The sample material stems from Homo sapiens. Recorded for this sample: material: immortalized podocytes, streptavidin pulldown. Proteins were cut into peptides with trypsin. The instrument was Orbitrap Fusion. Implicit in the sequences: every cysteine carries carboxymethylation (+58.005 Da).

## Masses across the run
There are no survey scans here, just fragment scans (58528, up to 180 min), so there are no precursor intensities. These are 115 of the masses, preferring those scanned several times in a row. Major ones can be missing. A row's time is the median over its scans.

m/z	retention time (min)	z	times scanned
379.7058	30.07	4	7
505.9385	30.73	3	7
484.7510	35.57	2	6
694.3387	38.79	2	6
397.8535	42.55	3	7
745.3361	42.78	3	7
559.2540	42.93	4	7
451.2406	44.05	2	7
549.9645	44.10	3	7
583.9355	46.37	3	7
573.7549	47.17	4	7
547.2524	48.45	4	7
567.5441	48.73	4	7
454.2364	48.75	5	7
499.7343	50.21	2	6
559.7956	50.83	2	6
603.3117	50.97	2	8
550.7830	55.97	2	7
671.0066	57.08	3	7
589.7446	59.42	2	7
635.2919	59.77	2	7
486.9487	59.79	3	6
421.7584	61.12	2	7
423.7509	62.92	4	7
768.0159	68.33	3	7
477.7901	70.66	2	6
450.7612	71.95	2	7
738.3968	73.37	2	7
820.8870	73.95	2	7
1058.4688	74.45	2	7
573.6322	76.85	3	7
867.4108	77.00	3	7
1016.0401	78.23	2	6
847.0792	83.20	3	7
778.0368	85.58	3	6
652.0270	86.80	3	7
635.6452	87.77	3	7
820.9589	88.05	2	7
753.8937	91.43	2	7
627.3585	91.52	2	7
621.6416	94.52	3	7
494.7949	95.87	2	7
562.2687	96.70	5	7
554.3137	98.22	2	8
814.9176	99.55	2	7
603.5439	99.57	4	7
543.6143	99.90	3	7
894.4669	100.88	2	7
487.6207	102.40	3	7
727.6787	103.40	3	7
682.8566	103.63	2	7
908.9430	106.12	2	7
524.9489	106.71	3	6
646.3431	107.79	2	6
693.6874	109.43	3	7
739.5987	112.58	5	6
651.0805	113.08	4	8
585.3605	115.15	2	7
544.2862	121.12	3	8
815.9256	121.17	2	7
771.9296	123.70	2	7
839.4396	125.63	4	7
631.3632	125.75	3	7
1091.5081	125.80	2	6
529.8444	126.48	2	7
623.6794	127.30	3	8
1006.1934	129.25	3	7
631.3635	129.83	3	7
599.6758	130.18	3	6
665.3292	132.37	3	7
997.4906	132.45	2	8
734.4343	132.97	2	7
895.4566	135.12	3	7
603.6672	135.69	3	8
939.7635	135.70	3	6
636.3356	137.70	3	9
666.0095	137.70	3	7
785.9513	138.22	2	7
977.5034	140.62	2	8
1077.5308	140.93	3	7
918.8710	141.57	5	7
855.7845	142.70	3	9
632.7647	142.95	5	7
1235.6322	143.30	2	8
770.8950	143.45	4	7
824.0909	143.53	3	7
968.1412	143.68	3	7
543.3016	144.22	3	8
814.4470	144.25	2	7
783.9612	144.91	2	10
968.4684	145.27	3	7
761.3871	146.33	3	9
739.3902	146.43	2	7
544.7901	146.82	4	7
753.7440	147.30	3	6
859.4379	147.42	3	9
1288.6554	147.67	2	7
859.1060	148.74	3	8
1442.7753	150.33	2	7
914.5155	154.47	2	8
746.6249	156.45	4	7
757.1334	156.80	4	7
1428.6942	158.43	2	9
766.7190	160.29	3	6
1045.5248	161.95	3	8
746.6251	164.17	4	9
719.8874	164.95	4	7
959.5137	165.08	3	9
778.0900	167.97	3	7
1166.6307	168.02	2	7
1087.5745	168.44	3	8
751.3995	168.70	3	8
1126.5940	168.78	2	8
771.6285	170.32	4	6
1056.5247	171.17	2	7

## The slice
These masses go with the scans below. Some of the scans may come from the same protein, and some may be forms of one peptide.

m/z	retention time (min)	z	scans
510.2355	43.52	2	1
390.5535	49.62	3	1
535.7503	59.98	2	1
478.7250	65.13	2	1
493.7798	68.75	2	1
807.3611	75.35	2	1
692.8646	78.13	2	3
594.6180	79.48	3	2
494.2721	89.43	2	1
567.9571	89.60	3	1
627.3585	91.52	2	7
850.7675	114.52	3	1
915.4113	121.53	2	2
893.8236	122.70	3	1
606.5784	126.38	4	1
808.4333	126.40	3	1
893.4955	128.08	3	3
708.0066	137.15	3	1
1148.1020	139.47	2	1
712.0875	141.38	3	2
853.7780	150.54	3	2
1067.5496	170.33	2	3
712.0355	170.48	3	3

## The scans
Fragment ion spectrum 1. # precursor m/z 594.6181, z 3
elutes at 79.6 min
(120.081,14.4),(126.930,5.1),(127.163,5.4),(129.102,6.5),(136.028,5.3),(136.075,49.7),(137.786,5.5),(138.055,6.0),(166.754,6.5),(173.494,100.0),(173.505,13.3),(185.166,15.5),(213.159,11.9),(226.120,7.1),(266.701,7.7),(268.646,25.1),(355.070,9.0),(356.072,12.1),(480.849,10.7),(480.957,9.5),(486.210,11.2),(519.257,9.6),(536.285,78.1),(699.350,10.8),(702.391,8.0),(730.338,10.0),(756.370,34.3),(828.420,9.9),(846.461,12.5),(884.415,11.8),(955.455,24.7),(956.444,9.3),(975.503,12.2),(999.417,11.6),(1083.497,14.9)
Marked peaks: y4 at 536.285, imm. Y at 136.075, y6 at 756.370, y4 2+ at 268.646, b9 at 955.455, b11 at 1083.497, imm. F at 120.081, b8 at 884.415, b4 at 486.210, y5 at 699.350, b6 at 730.338, y4-NH3 at 519.257, PGA internal at 226.120
Potential peptides:
#1 FNSHPFPGAAGYPTYR | 0.90
Source protein: Kin of IRRE-like protein 1 (KIRREL1, Q96J84)

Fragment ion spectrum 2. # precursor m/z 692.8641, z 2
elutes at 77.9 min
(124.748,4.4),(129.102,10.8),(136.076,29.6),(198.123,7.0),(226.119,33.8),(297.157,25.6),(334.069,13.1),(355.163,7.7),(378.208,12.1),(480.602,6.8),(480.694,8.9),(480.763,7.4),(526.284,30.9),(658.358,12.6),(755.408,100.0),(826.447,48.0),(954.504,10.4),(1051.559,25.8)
Marked peaks: y7 at 755.408, y8 at 826.447, PQ internal at 226.119, y10 2+ at 526.284, imm. Y at 136.076, y10 at 1051.559, PQA internal at 297.157, y6 at 658.358, y7 2+ at 378.208, y9 at 954.504, PQ-CO internal at 198.123
Potential peptides:
#1 LGYPQAPPSGLER | 0.90
Source protein: Kin of IRRE-like protein 1 (KIRREL1, Q96J84)

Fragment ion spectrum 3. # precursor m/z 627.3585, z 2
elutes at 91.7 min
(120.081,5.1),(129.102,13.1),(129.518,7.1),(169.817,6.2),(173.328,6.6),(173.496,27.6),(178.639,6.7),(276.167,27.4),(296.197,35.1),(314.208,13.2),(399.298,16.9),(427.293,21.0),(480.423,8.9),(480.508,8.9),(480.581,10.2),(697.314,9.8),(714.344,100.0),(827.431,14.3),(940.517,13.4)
Marked peaks: y6 at 714.344, b3-H2O at 296.197, y2 at 276.167, b4 at 427.293, a4 at 399.298, y7 at 827.431, y8 at 940.517, b3 at 314.208, y6-NH3 at 697.314
Potential peptides:
#1 LTVLIPPEDTR | 0.90
Source protein: Kin of IRRE-like protein 1 (KIRREL1, Q96J84)

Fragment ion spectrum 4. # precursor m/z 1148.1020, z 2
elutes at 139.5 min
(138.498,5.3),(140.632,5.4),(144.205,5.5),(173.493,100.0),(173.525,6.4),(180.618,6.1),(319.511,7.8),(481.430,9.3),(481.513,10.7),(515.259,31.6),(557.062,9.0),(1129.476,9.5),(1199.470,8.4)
Marked peaks: y4 at 515.259
Potential peptides:
#1 GTELLLGVDALGLHIYDPENR | 0.60
Source protein: Merlin (NF2, P35240), if the peptide is right

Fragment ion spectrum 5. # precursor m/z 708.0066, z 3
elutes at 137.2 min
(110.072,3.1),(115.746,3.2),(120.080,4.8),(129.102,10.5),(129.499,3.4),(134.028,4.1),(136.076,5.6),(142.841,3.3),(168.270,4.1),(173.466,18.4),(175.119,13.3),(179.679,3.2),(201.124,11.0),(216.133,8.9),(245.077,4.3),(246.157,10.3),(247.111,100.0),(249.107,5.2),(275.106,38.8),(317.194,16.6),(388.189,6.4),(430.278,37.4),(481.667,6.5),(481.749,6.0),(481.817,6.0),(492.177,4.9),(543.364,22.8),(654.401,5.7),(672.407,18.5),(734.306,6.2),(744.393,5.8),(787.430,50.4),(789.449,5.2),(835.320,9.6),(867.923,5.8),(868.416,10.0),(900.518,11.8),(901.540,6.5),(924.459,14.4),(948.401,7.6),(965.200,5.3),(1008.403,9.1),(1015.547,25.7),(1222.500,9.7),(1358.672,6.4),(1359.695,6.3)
Marked peaks: a2 at 247.111, y7 at 787.430, b2 at 275.106, y4 at 430.278, y9 at 1015.547, y5 at 543.364, y6 at 672.407, y3 at 317.194, y16 2+ at 924.459, y1 at 175.119, y8 at 900.518, y2 at 246.157, b10 at 1222.500, b8 at 1008.403, SK internal at 216.133, b3 at 388.189, y12 at 1358.672, y15 2+ at 867.923, y6-H2O at 654.401, CSKD internal at 492.177, DE internal at 245.077, a1 at 134.028
Potential peptides:
#1 CILCSKDEVDLDELLAAR | 0.99
Source protein: DEP domain-containing protein 1B (DEPDC1B, Q8WUY9)

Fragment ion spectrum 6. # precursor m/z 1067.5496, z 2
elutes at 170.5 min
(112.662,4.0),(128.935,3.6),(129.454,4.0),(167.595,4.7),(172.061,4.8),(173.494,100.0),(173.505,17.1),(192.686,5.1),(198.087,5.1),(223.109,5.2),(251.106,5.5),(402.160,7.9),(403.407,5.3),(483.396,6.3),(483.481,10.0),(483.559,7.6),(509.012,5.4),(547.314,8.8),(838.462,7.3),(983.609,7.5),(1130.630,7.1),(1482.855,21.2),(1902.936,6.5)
Marked peaks: y14 at 1482.855, y5 at 547.314, y10 at 1130.630, b2 at 251.106, a2 at 223.109
Potential peptides:
#1 SYGSQEPLAALLEEVITDAK | 0.60
Source protein: DEP domain-containing protein 1B (DEPDC1B, Q8WUY9), if the peptide is right

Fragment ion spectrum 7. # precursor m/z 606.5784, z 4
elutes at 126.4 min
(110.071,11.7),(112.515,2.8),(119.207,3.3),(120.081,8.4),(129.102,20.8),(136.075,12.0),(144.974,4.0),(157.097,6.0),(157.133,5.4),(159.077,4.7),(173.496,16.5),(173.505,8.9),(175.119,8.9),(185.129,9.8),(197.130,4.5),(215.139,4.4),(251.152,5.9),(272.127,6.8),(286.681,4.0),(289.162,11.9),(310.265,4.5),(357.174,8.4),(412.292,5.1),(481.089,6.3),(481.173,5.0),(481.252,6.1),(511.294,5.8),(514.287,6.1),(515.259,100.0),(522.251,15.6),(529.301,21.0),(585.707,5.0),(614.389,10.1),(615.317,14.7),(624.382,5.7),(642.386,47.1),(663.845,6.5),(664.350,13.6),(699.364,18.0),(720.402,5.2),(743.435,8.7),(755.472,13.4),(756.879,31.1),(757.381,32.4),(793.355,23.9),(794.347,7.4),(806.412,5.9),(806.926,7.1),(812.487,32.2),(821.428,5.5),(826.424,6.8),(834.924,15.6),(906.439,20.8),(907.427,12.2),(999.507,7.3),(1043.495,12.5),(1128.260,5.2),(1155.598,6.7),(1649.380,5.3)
Marked peaks: y4 at 515.259, b6 at 642.386, y13 2+ isotope at 757.381, b8 at 812.487, y13 2+ at 756.879, y6 at 793.355, b5 at 529.301, y7 at 906.439, GV-CO internal at 129.102, y12 2+ at 699.364, y15 2+ at 834.924, y8 2+ at 522.251, b7 at 755.472, y8 at 1043.495, imm. Y at 136.075, y2 at 289.162, imm. H at 110.071, a6 at 614.389, AL internal at 185.129, y1 at 175.119, GVD internal at 272.127, y11 2+ at 663.845, GV internal at 157.097, LH internal at 251.152, y14 2+ at 806.412, b5-H2O at 511.294, b6-H2O at 624.382, AL-CO internal at 157.133, GT internal at 159.077
Potential peptides:
#1 KGTELLLGVDALGLHIYDPENR | 0.99
Source protein: Merlin (NF2, P35240)

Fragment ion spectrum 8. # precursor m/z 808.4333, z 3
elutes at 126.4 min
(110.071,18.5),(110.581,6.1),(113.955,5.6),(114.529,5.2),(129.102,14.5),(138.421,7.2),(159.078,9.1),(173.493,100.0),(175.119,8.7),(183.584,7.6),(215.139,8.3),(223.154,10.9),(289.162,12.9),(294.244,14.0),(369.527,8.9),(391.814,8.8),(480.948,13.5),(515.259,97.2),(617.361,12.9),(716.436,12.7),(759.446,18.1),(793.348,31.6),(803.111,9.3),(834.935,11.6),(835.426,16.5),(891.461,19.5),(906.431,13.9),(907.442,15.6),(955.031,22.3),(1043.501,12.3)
The same neutral mass as scan 7, at another charge and at about the same time. Recurring here: scan 7's y1, y2, y4, y6, y7, y8 and y15 2+.
Marked peaks: y4 at 515.259, y6 at 793.348, b18 2+ at 955.031, y16 2+ at 891.461, imm. H at 110.071, b15 2+ at 759.446, y7 isotope at 907.442, y7 at 906.431, y2 at 289.162, y8 at 1043.501, y15 2+ at 834.935, GT internal at 159.078, y1 at 175.119
Potential peptides:
#1 KGTELLLGVDALGLHIYDPENR | 0.90
Source protein: Merlin (NF2, P35240)

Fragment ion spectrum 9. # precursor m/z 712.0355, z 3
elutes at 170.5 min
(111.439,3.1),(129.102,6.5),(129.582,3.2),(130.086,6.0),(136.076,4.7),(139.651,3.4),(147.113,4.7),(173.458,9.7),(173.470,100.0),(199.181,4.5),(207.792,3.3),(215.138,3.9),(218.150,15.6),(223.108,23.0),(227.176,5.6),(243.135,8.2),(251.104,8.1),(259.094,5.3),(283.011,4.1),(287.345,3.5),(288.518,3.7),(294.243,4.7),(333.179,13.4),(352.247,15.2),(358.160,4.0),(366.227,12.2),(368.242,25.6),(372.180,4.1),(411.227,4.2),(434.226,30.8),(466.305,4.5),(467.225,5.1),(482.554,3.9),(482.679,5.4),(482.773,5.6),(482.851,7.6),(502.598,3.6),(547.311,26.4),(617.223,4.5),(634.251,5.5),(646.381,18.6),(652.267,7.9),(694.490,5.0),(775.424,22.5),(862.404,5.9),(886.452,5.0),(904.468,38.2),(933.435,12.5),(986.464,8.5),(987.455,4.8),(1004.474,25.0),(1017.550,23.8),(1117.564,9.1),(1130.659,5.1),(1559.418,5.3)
Marked peaks: y8 at 904.468, y4 at 434.226, y5 at 547.311, b10 at 1004.474, y9 at 1017.550, a2 at 223.108, y7 at 775.424, y6 at 646.381, y2 at 218.150, y3 at 333.179, b9 at 933.435, b11 at 1117.564, b10-H2O at 986.464, LE internal at 243.135, b2 at 251.104, b6 at 652.267, y1-H2O at 129.102, y1-NH3 at 130.086, b8 at 862.404, LL internal at 227.176, b6-H2O at 634.251, EE internal at 259.094, y8-H2O at 886.452, b10-NH3 at 987.455, imm. Y at 136.076, y1 at 147.113, LL-CO internal at 199.181, PLAAL internal at 466.305, EPLA internal at 411.227, LEE internal at 372.180, EEV internal at 358.160, IT internal at 215.138
Potential peptides:
#1 SYGSQEPLAALLEEVITDAK | 0.99
Source protein: DEP domain-containing protein 1B (DEPDC1B, Q8WUY9)

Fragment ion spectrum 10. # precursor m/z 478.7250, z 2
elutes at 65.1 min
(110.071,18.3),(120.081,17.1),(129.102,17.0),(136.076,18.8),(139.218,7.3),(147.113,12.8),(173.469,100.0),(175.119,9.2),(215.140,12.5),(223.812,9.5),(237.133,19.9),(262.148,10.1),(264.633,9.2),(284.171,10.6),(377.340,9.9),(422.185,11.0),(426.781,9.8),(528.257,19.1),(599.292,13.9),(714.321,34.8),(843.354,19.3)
Marked peaks: y6 at 714.321, y7 at 843.354, y4 at 528.257, imm. H at 110.071, y5 at 599.292, a2 at 215.140, y7 2+ at 422.185, y2 at 262.148, y1 at 175.119, y4 2+ at 264.633
Potential peptides:
#1 IEDAHESR | 0.99
Source protein: Kin of IRRE-like protein 1 (KIRREL1, Q96J84)

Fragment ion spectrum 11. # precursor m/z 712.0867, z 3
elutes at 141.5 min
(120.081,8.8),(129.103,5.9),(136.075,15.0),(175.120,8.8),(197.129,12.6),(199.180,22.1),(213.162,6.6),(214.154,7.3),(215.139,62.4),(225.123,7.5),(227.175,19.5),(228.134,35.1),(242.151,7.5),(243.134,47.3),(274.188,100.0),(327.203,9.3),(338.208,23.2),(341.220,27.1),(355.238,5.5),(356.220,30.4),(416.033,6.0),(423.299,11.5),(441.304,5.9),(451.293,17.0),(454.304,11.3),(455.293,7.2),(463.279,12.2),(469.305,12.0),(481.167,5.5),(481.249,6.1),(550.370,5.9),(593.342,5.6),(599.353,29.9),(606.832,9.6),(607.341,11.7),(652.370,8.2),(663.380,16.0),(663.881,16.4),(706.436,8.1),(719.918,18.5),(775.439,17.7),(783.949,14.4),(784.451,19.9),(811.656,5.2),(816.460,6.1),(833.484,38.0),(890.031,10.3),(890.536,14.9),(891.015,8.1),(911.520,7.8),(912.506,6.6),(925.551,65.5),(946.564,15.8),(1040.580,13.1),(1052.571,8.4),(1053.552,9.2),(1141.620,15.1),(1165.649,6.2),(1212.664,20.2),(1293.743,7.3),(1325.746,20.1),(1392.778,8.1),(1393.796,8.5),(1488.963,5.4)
Marked peaks: y2 at 274.188, y8 at 925.551, a2 at 215.139, b2 at 243.134, y15 2+ at 833.484, VQ internal at 228.134, b3 at 356.220, y5 at 599.353, IVQ internal at 341.220, b3-H2O at 338.208, IL-CO internal at 199.180, y11 at 1212.664, y12 at 1325.746, y14 2+ isotope at 784.451, IL internal at 227.175, y13 2+ at 719.918, y14-NH3 2+ at 775.439, b4-H2O at 451.293, y12 2+ isotope at 663.881, y12 2+ at 663.380, y17 2+ at 946.564, y10 at 1141.620, y16 2+ isotope at 890.536, y14 2+ at 783.949, y9 at 1040.580, y8 2+ at 463.279, b4 at 469.305, LIVQ internal at 454.304, y16 2+ at 890.031, y11 2+ at 606.832, PTK internal at 327.203, y1 at 175.120, PTKPLD internal at 652.370, b2-H2O at 225.123, QI internal at 242.151, QI-CO internal at 214.154, IV internal at 213.162, b5-H2O at 550.370, QIL internal at 355.238
Potential peptides:
#1 EILIVQILATDPTKPLDVR | 0.99
Source protein: A disintegrin and metalloproteinase with thrombospondin motifs 5 (ADAMTS5, Q9UNA0)

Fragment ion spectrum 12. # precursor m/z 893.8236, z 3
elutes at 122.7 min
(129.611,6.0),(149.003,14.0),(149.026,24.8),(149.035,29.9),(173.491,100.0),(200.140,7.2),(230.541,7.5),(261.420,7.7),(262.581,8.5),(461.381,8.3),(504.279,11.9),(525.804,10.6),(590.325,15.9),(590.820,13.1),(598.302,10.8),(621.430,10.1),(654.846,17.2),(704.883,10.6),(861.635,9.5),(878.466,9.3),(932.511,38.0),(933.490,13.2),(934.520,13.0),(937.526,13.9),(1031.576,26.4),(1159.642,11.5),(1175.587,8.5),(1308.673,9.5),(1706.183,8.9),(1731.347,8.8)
Marked peaks: y8 at 932.511, y9 at 1031.576, b12 2+ at 654.846, b11 2+ at 590.325, b9 at 937.526, y4 at 504.279, y10 at 1159.642, b10 2+ at 525.804, b12 at 1308.673
Potential peptides:
#1 LTPRPTAAELEEVLQVN(+0.98)SLIQTQK | 0.85
Source protein: Extended synaptotagmin-1 (ESYT1, Q9BSJ8)

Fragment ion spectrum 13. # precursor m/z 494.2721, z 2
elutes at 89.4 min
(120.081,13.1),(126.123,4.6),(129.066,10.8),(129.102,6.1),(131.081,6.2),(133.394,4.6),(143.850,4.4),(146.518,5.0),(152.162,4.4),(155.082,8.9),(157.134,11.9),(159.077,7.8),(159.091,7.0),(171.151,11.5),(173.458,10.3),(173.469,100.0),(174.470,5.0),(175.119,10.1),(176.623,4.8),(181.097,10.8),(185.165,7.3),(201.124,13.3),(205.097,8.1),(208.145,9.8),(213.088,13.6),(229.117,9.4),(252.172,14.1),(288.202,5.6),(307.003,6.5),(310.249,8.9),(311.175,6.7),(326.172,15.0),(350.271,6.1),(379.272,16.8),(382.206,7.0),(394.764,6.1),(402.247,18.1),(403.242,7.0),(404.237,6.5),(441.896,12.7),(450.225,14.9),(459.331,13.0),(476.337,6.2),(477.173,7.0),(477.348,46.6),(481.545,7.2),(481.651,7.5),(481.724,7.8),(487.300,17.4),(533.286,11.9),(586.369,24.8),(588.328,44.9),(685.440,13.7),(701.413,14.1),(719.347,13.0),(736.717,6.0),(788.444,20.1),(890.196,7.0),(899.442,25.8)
Marked peaks: y5 at 588.328, y7 at 788.444, y4 at 402.247, y6 at 701.413, b2 at 129.066, y1 at 175.119, imm. W at 159.091, b5-H2O at 382.206, y2 at 288.202
Potential peptides:
#1 AGASLWGGLR | 0.99
Source protein: Integrin alpha-5 (ITGA5, P08648)

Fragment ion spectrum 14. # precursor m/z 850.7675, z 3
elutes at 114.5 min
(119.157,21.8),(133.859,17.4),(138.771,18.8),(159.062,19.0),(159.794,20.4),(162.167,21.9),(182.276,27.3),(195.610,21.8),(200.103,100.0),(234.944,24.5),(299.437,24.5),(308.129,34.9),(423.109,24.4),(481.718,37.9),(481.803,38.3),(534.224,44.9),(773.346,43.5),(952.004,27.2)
Marked peaks: b2 at 200.103, y4 at 534.224, y7 at 773.346, y2 at 308.129
Potential peptides:
#1 AQVPGSSPGLLSLSLNQQPAAPECK | 0.60
Source protein: THO complex subunit 6 (THOC6, Q86W42), if the peptide is right

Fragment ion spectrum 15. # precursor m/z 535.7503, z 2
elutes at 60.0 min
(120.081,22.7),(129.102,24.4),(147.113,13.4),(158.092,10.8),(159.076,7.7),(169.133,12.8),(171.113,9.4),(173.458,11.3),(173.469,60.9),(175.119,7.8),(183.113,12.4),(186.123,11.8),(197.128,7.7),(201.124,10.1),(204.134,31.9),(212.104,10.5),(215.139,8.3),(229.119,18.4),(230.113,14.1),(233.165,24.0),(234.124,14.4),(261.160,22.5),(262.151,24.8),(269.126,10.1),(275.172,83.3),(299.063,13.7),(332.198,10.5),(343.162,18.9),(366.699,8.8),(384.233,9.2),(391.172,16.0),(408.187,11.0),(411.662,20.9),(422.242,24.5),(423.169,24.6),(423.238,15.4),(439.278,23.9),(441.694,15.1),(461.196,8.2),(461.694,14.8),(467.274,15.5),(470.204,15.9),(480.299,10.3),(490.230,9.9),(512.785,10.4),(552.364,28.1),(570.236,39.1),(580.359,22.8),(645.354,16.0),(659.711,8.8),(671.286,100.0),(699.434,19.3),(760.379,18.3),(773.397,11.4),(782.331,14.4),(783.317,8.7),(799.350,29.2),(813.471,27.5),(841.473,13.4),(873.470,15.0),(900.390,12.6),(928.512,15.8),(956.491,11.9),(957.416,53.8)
Marked peaks: y5 at 671.286, y8 at 957.416, y4 at 570.236, y6 at 799.350, y2 at 262.151, y3 at 423.169, imm. F at 120.081, y6-H2O 2+ at 391.172, y8-H2O 2+ at 470.204, y7-H2O 2+ at 441.694, y7 at 900.390, y1-NH3 at 158.092, b2 at 171.113, y1 at 175.119
Potential peptides:
#1 LGTQTFCSR | 0.99
Source protein: Extended synaptotagmin-1 (ESYT1, Q9BSJ8)

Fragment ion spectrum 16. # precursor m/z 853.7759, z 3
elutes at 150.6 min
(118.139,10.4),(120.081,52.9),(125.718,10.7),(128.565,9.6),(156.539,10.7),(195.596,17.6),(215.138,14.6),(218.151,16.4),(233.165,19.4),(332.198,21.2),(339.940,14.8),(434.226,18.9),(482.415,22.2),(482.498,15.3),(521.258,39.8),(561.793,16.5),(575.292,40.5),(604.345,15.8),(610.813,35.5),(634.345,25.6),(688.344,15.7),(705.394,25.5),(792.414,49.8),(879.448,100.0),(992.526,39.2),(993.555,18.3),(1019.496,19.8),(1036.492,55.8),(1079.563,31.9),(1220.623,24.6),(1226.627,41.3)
Marked peaks: y9 at 879.448, b10 at 1036.492, imm. F at 120.081, y8 at 792.414, y12 at 1226.627, y5 at 521.258, y10 at 992.526, y11 at 1079.563, y6 at 634.345, b12 at 1220.623, b3 at 332.198, a2 at 233.165, y4 at 434.226, y2 at 218.151, b7 at 688.344
Potential peptides:
#1 FLAAGNNYGQIAIFSLSSALSSEAK | 0.99
Source protein: THO complex subunit 6 (THOC6, Q86W42)

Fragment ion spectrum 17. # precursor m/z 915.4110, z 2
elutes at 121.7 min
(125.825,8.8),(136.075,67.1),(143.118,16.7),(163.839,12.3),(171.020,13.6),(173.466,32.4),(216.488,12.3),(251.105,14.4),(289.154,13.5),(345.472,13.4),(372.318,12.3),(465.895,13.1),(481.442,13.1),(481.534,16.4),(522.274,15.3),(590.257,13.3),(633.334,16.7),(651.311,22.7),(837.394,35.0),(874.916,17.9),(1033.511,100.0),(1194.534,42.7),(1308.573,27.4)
Marked peaks: y8 at 1033.511, imm. Y at 136.075, y9 at 1194.534, y6 at 837.394, b11 at 1308.573, y5 at 651.311, a2 at 143.118, y4 at 522.274, YS internal at 251.105
Potential peptides:
#1 AVYSTNCPVWEEAFR | 0.90
Source protein: Extended synaptotagmin-1 (ESYT1, Q9BSJ8)

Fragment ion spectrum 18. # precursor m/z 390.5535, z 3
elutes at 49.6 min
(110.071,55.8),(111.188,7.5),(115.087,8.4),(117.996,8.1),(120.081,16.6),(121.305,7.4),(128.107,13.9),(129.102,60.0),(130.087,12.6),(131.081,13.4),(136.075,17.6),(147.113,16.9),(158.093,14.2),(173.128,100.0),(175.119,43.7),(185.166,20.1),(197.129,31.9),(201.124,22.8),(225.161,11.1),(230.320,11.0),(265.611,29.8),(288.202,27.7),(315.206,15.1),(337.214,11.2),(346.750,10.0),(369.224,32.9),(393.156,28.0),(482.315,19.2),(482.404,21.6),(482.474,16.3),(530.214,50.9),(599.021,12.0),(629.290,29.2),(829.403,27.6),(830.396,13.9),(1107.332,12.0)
Marked peaks: imm. H at 110.071, y4 at 530.214, y1 at 175.119, y4 2+ at 265.611, y5 at 629.290, y3 at 393.156, y7 at 829.403, y1-NH3 at 158.093, b2-NH3 at 225.161
Potential peptides:
#1 KLVSIVHGCR | 0.99
Source protein: Extended synaptotagmin-1 (ESYT1, Q9BSJ8)

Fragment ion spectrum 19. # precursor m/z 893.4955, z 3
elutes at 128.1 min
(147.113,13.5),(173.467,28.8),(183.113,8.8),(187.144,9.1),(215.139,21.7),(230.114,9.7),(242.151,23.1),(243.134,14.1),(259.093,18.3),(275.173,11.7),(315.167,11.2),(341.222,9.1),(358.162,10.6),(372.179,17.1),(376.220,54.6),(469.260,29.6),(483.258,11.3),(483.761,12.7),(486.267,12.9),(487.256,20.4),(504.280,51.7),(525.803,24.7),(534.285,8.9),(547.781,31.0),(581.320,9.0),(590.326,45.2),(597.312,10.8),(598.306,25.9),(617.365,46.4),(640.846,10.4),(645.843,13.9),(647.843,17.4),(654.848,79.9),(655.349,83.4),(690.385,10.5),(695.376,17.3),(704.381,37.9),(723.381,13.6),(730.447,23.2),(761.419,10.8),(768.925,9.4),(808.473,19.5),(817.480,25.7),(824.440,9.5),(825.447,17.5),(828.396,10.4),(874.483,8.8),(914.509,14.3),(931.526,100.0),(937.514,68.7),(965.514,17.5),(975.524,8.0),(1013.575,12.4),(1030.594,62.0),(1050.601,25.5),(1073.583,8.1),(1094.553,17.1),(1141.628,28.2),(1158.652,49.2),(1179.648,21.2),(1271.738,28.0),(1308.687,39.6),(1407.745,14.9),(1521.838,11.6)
Relative to scan 12, the neutral mass is about 0.98 Da lighter. Recurring here: scan 12's b9, b10 2+, b11 2+, b12, b12 2+ and y4. Moved by the same mass: that scan's y8 to 931.526, y9 to 1030.594, y10 to 1158.652.
Marked peaks: y8 at 931.526, b12 2+ isotope at 655.349, b12 2+ at 654.848, b9 at 937.514, y9 at 1030.594, y3 at 376.220, y4 at 504.280, y10 at 1158.652, y5 at 617.365, b11 2+ at 590.326, b12 at 1308.687, b13 2+ at 704.381, b9 2+ at 469.260, y10-NH3 at 1141.628, y11 at 1271.738, y7 at 817.480, b10 at 1050.601, b10 2+ at 525.803, y6 at 730.447, LQ internal at 242.151, b2 at 215.139, b11 at 1179.648, y4-NH3 at 487.256, b8 at 808.473, EE internal at 259.093, b13-H2O 2+ at 695.376, ELE internal at 372.179, b13 at 1407.745, y8-NH3 at 914.509, EL internal at 243.134, b12-H2O 2+ at 645.843, y1 at 147.113, y4-H2O at 486.267, y9-NH3 at 1013.575, y2 at 275.173, NSL internal at 315.167, EEV internal at 358.162, QT internal at 230.114, a2 at 187.144, VLQ internal at 341.222, b11-H2O 2+ at 581.320, b16 2+ at 874.483
Potential peptides:
#1 LTPRPTAAELEEVLQVNSLIQTQK | 0.99
Source protein: Extended synaptotagmin-1 (ESYT1, Q9BSJ8)

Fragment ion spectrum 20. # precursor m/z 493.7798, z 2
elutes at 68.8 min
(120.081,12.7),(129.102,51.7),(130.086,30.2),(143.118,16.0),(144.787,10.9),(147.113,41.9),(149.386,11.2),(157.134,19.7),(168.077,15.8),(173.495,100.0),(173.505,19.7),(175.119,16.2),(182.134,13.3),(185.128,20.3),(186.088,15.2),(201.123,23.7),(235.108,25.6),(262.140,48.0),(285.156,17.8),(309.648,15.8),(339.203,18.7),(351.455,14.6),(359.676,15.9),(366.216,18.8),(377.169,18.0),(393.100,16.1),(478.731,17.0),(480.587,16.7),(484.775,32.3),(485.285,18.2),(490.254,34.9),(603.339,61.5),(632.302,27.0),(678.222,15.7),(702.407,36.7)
Marked peaks: y5 at 603.339, y1-H2O at 129.102, y2 at 262.140, y1 at 147.113, y6 at 702.407, y4 at 490.254, parent-H2O 2+ at 484.775, y1-NH3 at 130.086, b4-H2O at 366.216, y3 at 377.169, b3 at 285.156, b2-H2O at 168.077, b2 at 186.088
Potential peptides:
#1 QGVVILDDK | 0.99
Source protein: DEP domain-containing protein 1B (DEPDC1B, Q8WUY9)

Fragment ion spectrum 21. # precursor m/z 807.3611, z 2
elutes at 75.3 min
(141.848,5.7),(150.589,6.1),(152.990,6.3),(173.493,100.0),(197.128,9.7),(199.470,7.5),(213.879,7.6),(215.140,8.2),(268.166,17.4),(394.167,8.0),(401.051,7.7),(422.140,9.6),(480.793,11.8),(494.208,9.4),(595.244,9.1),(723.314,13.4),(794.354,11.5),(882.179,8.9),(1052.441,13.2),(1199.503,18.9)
Marked peaks: y10 at 1199.503, b3-H2O at 268.166, y6 at 723.314, y9 at 1052.441, y7 at 794.354, b2-H2O at 197.128, y4 at 494.208, b2 at 215.140
Potential peptides:
#1 LTAEFEEAQTSACR | 0.99
Source protein: Ribosome-binding protein 1 (RRBP1, Q9P2E9)

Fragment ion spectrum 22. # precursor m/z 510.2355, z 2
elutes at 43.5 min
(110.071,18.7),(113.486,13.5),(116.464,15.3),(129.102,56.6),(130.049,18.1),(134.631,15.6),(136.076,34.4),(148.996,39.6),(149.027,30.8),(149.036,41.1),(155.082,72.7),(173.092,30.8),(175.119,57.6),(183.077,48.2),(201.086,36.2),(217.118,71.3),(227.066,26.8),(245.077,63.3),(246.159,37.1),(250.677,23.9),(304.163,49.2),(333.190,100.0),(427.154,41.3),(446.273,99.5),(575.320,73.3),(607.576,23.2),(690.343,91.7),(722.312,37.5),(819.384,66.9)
Marked peaks: y3 at 333.190, y4 at 446.273, y6 at 690.343, y5 at 575.320, y7 at 819.384, ED internal at 245.077, y1 at 175.119, b2-H2O at 183.077, b4-H2O at 427.154, y2 at 246.159, b2 at 201.086, a2 at 173.092, ED-H2O internal at 227.066
Potential peptides:
#1 EAEDELSAR | 0.99
Source protein: Lon protease homolog, mitochondrial (LONP1, P36776)

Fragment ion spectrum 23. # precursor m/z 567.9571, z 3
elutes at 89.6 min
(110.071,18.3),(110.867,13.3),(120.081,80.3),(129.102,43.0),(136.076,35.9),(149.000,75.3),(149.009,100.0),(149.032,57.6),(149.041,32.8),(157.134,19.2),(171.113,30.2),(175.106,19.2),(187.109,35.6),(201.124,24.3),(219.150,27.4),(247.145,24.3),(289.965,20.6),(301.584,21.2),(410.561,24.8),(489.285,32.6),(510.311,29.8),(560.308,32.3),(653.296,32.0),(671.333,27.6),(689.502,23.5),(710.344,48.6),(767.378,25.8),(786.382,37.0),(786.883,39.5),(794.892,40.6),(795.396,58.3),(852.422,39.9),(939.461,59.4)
Marked peaks: imm. F at 120.081, y8 at 939.461, y14 2+ isotope at 795.396, y14 2+ at 794.892, y7 at 852.422, y14-NH3 2+ isotope at 786.883, y14-NH3 2+ at 786.382, y4 at 489.285, y11 2+ at 653.296, b2 at 171.113, imm. H at 110.071
Potential peptides:
#1 LGLLDNHSSEFNVTR | 0.90
Source protein: Lon protease homolog, mitochondrial (LONP1, P36776)

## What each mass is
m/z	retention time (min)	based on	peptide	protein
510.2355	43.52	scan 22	EAEDELSAR	LONP1
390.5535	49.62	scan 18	KLVSIVHGCR	ESYT1
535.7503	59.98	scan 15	LGTQTFCSR	ESYT1
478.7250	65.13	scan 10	IEDAHESR	KIRREL1
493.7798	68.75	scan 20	QGVVILDDK	DEPDC1B
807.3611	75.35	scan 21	LTAEFEEAQTSACR	RRBP1
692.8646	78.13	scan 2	LGYPQAPPSGLER	KIRREL1
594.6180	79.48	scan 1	FNSHPFPGAAGYPTYR	KIRREL1
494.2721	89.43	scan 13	AGASLWGGLR	ITGA5
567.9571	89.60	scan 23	LGLLDNHSSEFNVTR	LONP1
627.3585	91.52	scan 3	LTVLIPPEDTR	KIRREL1
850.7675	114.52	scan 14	AQVPGSSPGLLSLSLNQQPAAPECK (uncertain)	THOC6, if the peptide is right
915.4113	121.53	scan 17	AVYSTNCPVWEEAFR	ESYT1
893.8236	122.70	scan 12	LTPRPTAAELEEVLQVN(+0.98)SLIQTQK	ESYT1
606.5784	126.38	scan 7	KGTELLLGVDALGLHIYDPENR	NF2
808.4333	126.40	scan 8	KGTELLLGVDALGLHIYDPENR	NF2
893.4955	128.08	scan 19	LTPRPTAAELEEVLQVNSLIQTQK	ESYT1
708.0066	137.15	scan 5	CILCSKDEVDLDELLAAR	DEPDC1B
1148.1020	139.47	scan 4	GTELLLGVDALGLHIYDPENR (uncertain)	NF2, if the peptide is right
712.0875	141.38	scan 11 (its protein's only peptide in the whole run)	EILIVQILATDPTKPLDVR	ADAMTS5 (rests on one peptide)
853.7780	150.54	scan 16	FLAAGNNYGQIAIFSLSSALSSEAK	THOC6
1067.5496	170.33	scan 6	SYGSQEPLAALLEEVITDAK (uncertain)	DEPDC1B, if the peptide is right
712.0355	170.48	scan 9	SYGSQEPLAALLEEVITDAK	DEPDC1B

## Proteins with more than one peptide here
- Scans 1, 2, 3 and 10: 4 peptides of Kin of IRRE-like protein 1 (KIRREL1, Q96J84). These scans cover residues 114-124, 264-271 and 690-718 of its 757 residues.
- Scans 5, 9 and 20: 3 peptides of DEP domain-containing protein 1B (DEPDC1B, Q8WUY9). These scans cover residues 227-235, 363-380 and 445-464 of its 529 residues. Scan 6 may belong here too.
- Scans 12, 15, 17, 18 and 19: 4 peptides of Extended synaptotagmin-1 (ESYT1, Q9BSJ8). These scans cover residues 364-372, 516-530, 768-791 and 987-996 of its 1104 residues.
- Scans 22 and 23: 2 peptides of Lon protease homolog, mitochondrial (LONP1, P36776). These scans cover residues 245-253 and 445-459 of its 959 residues.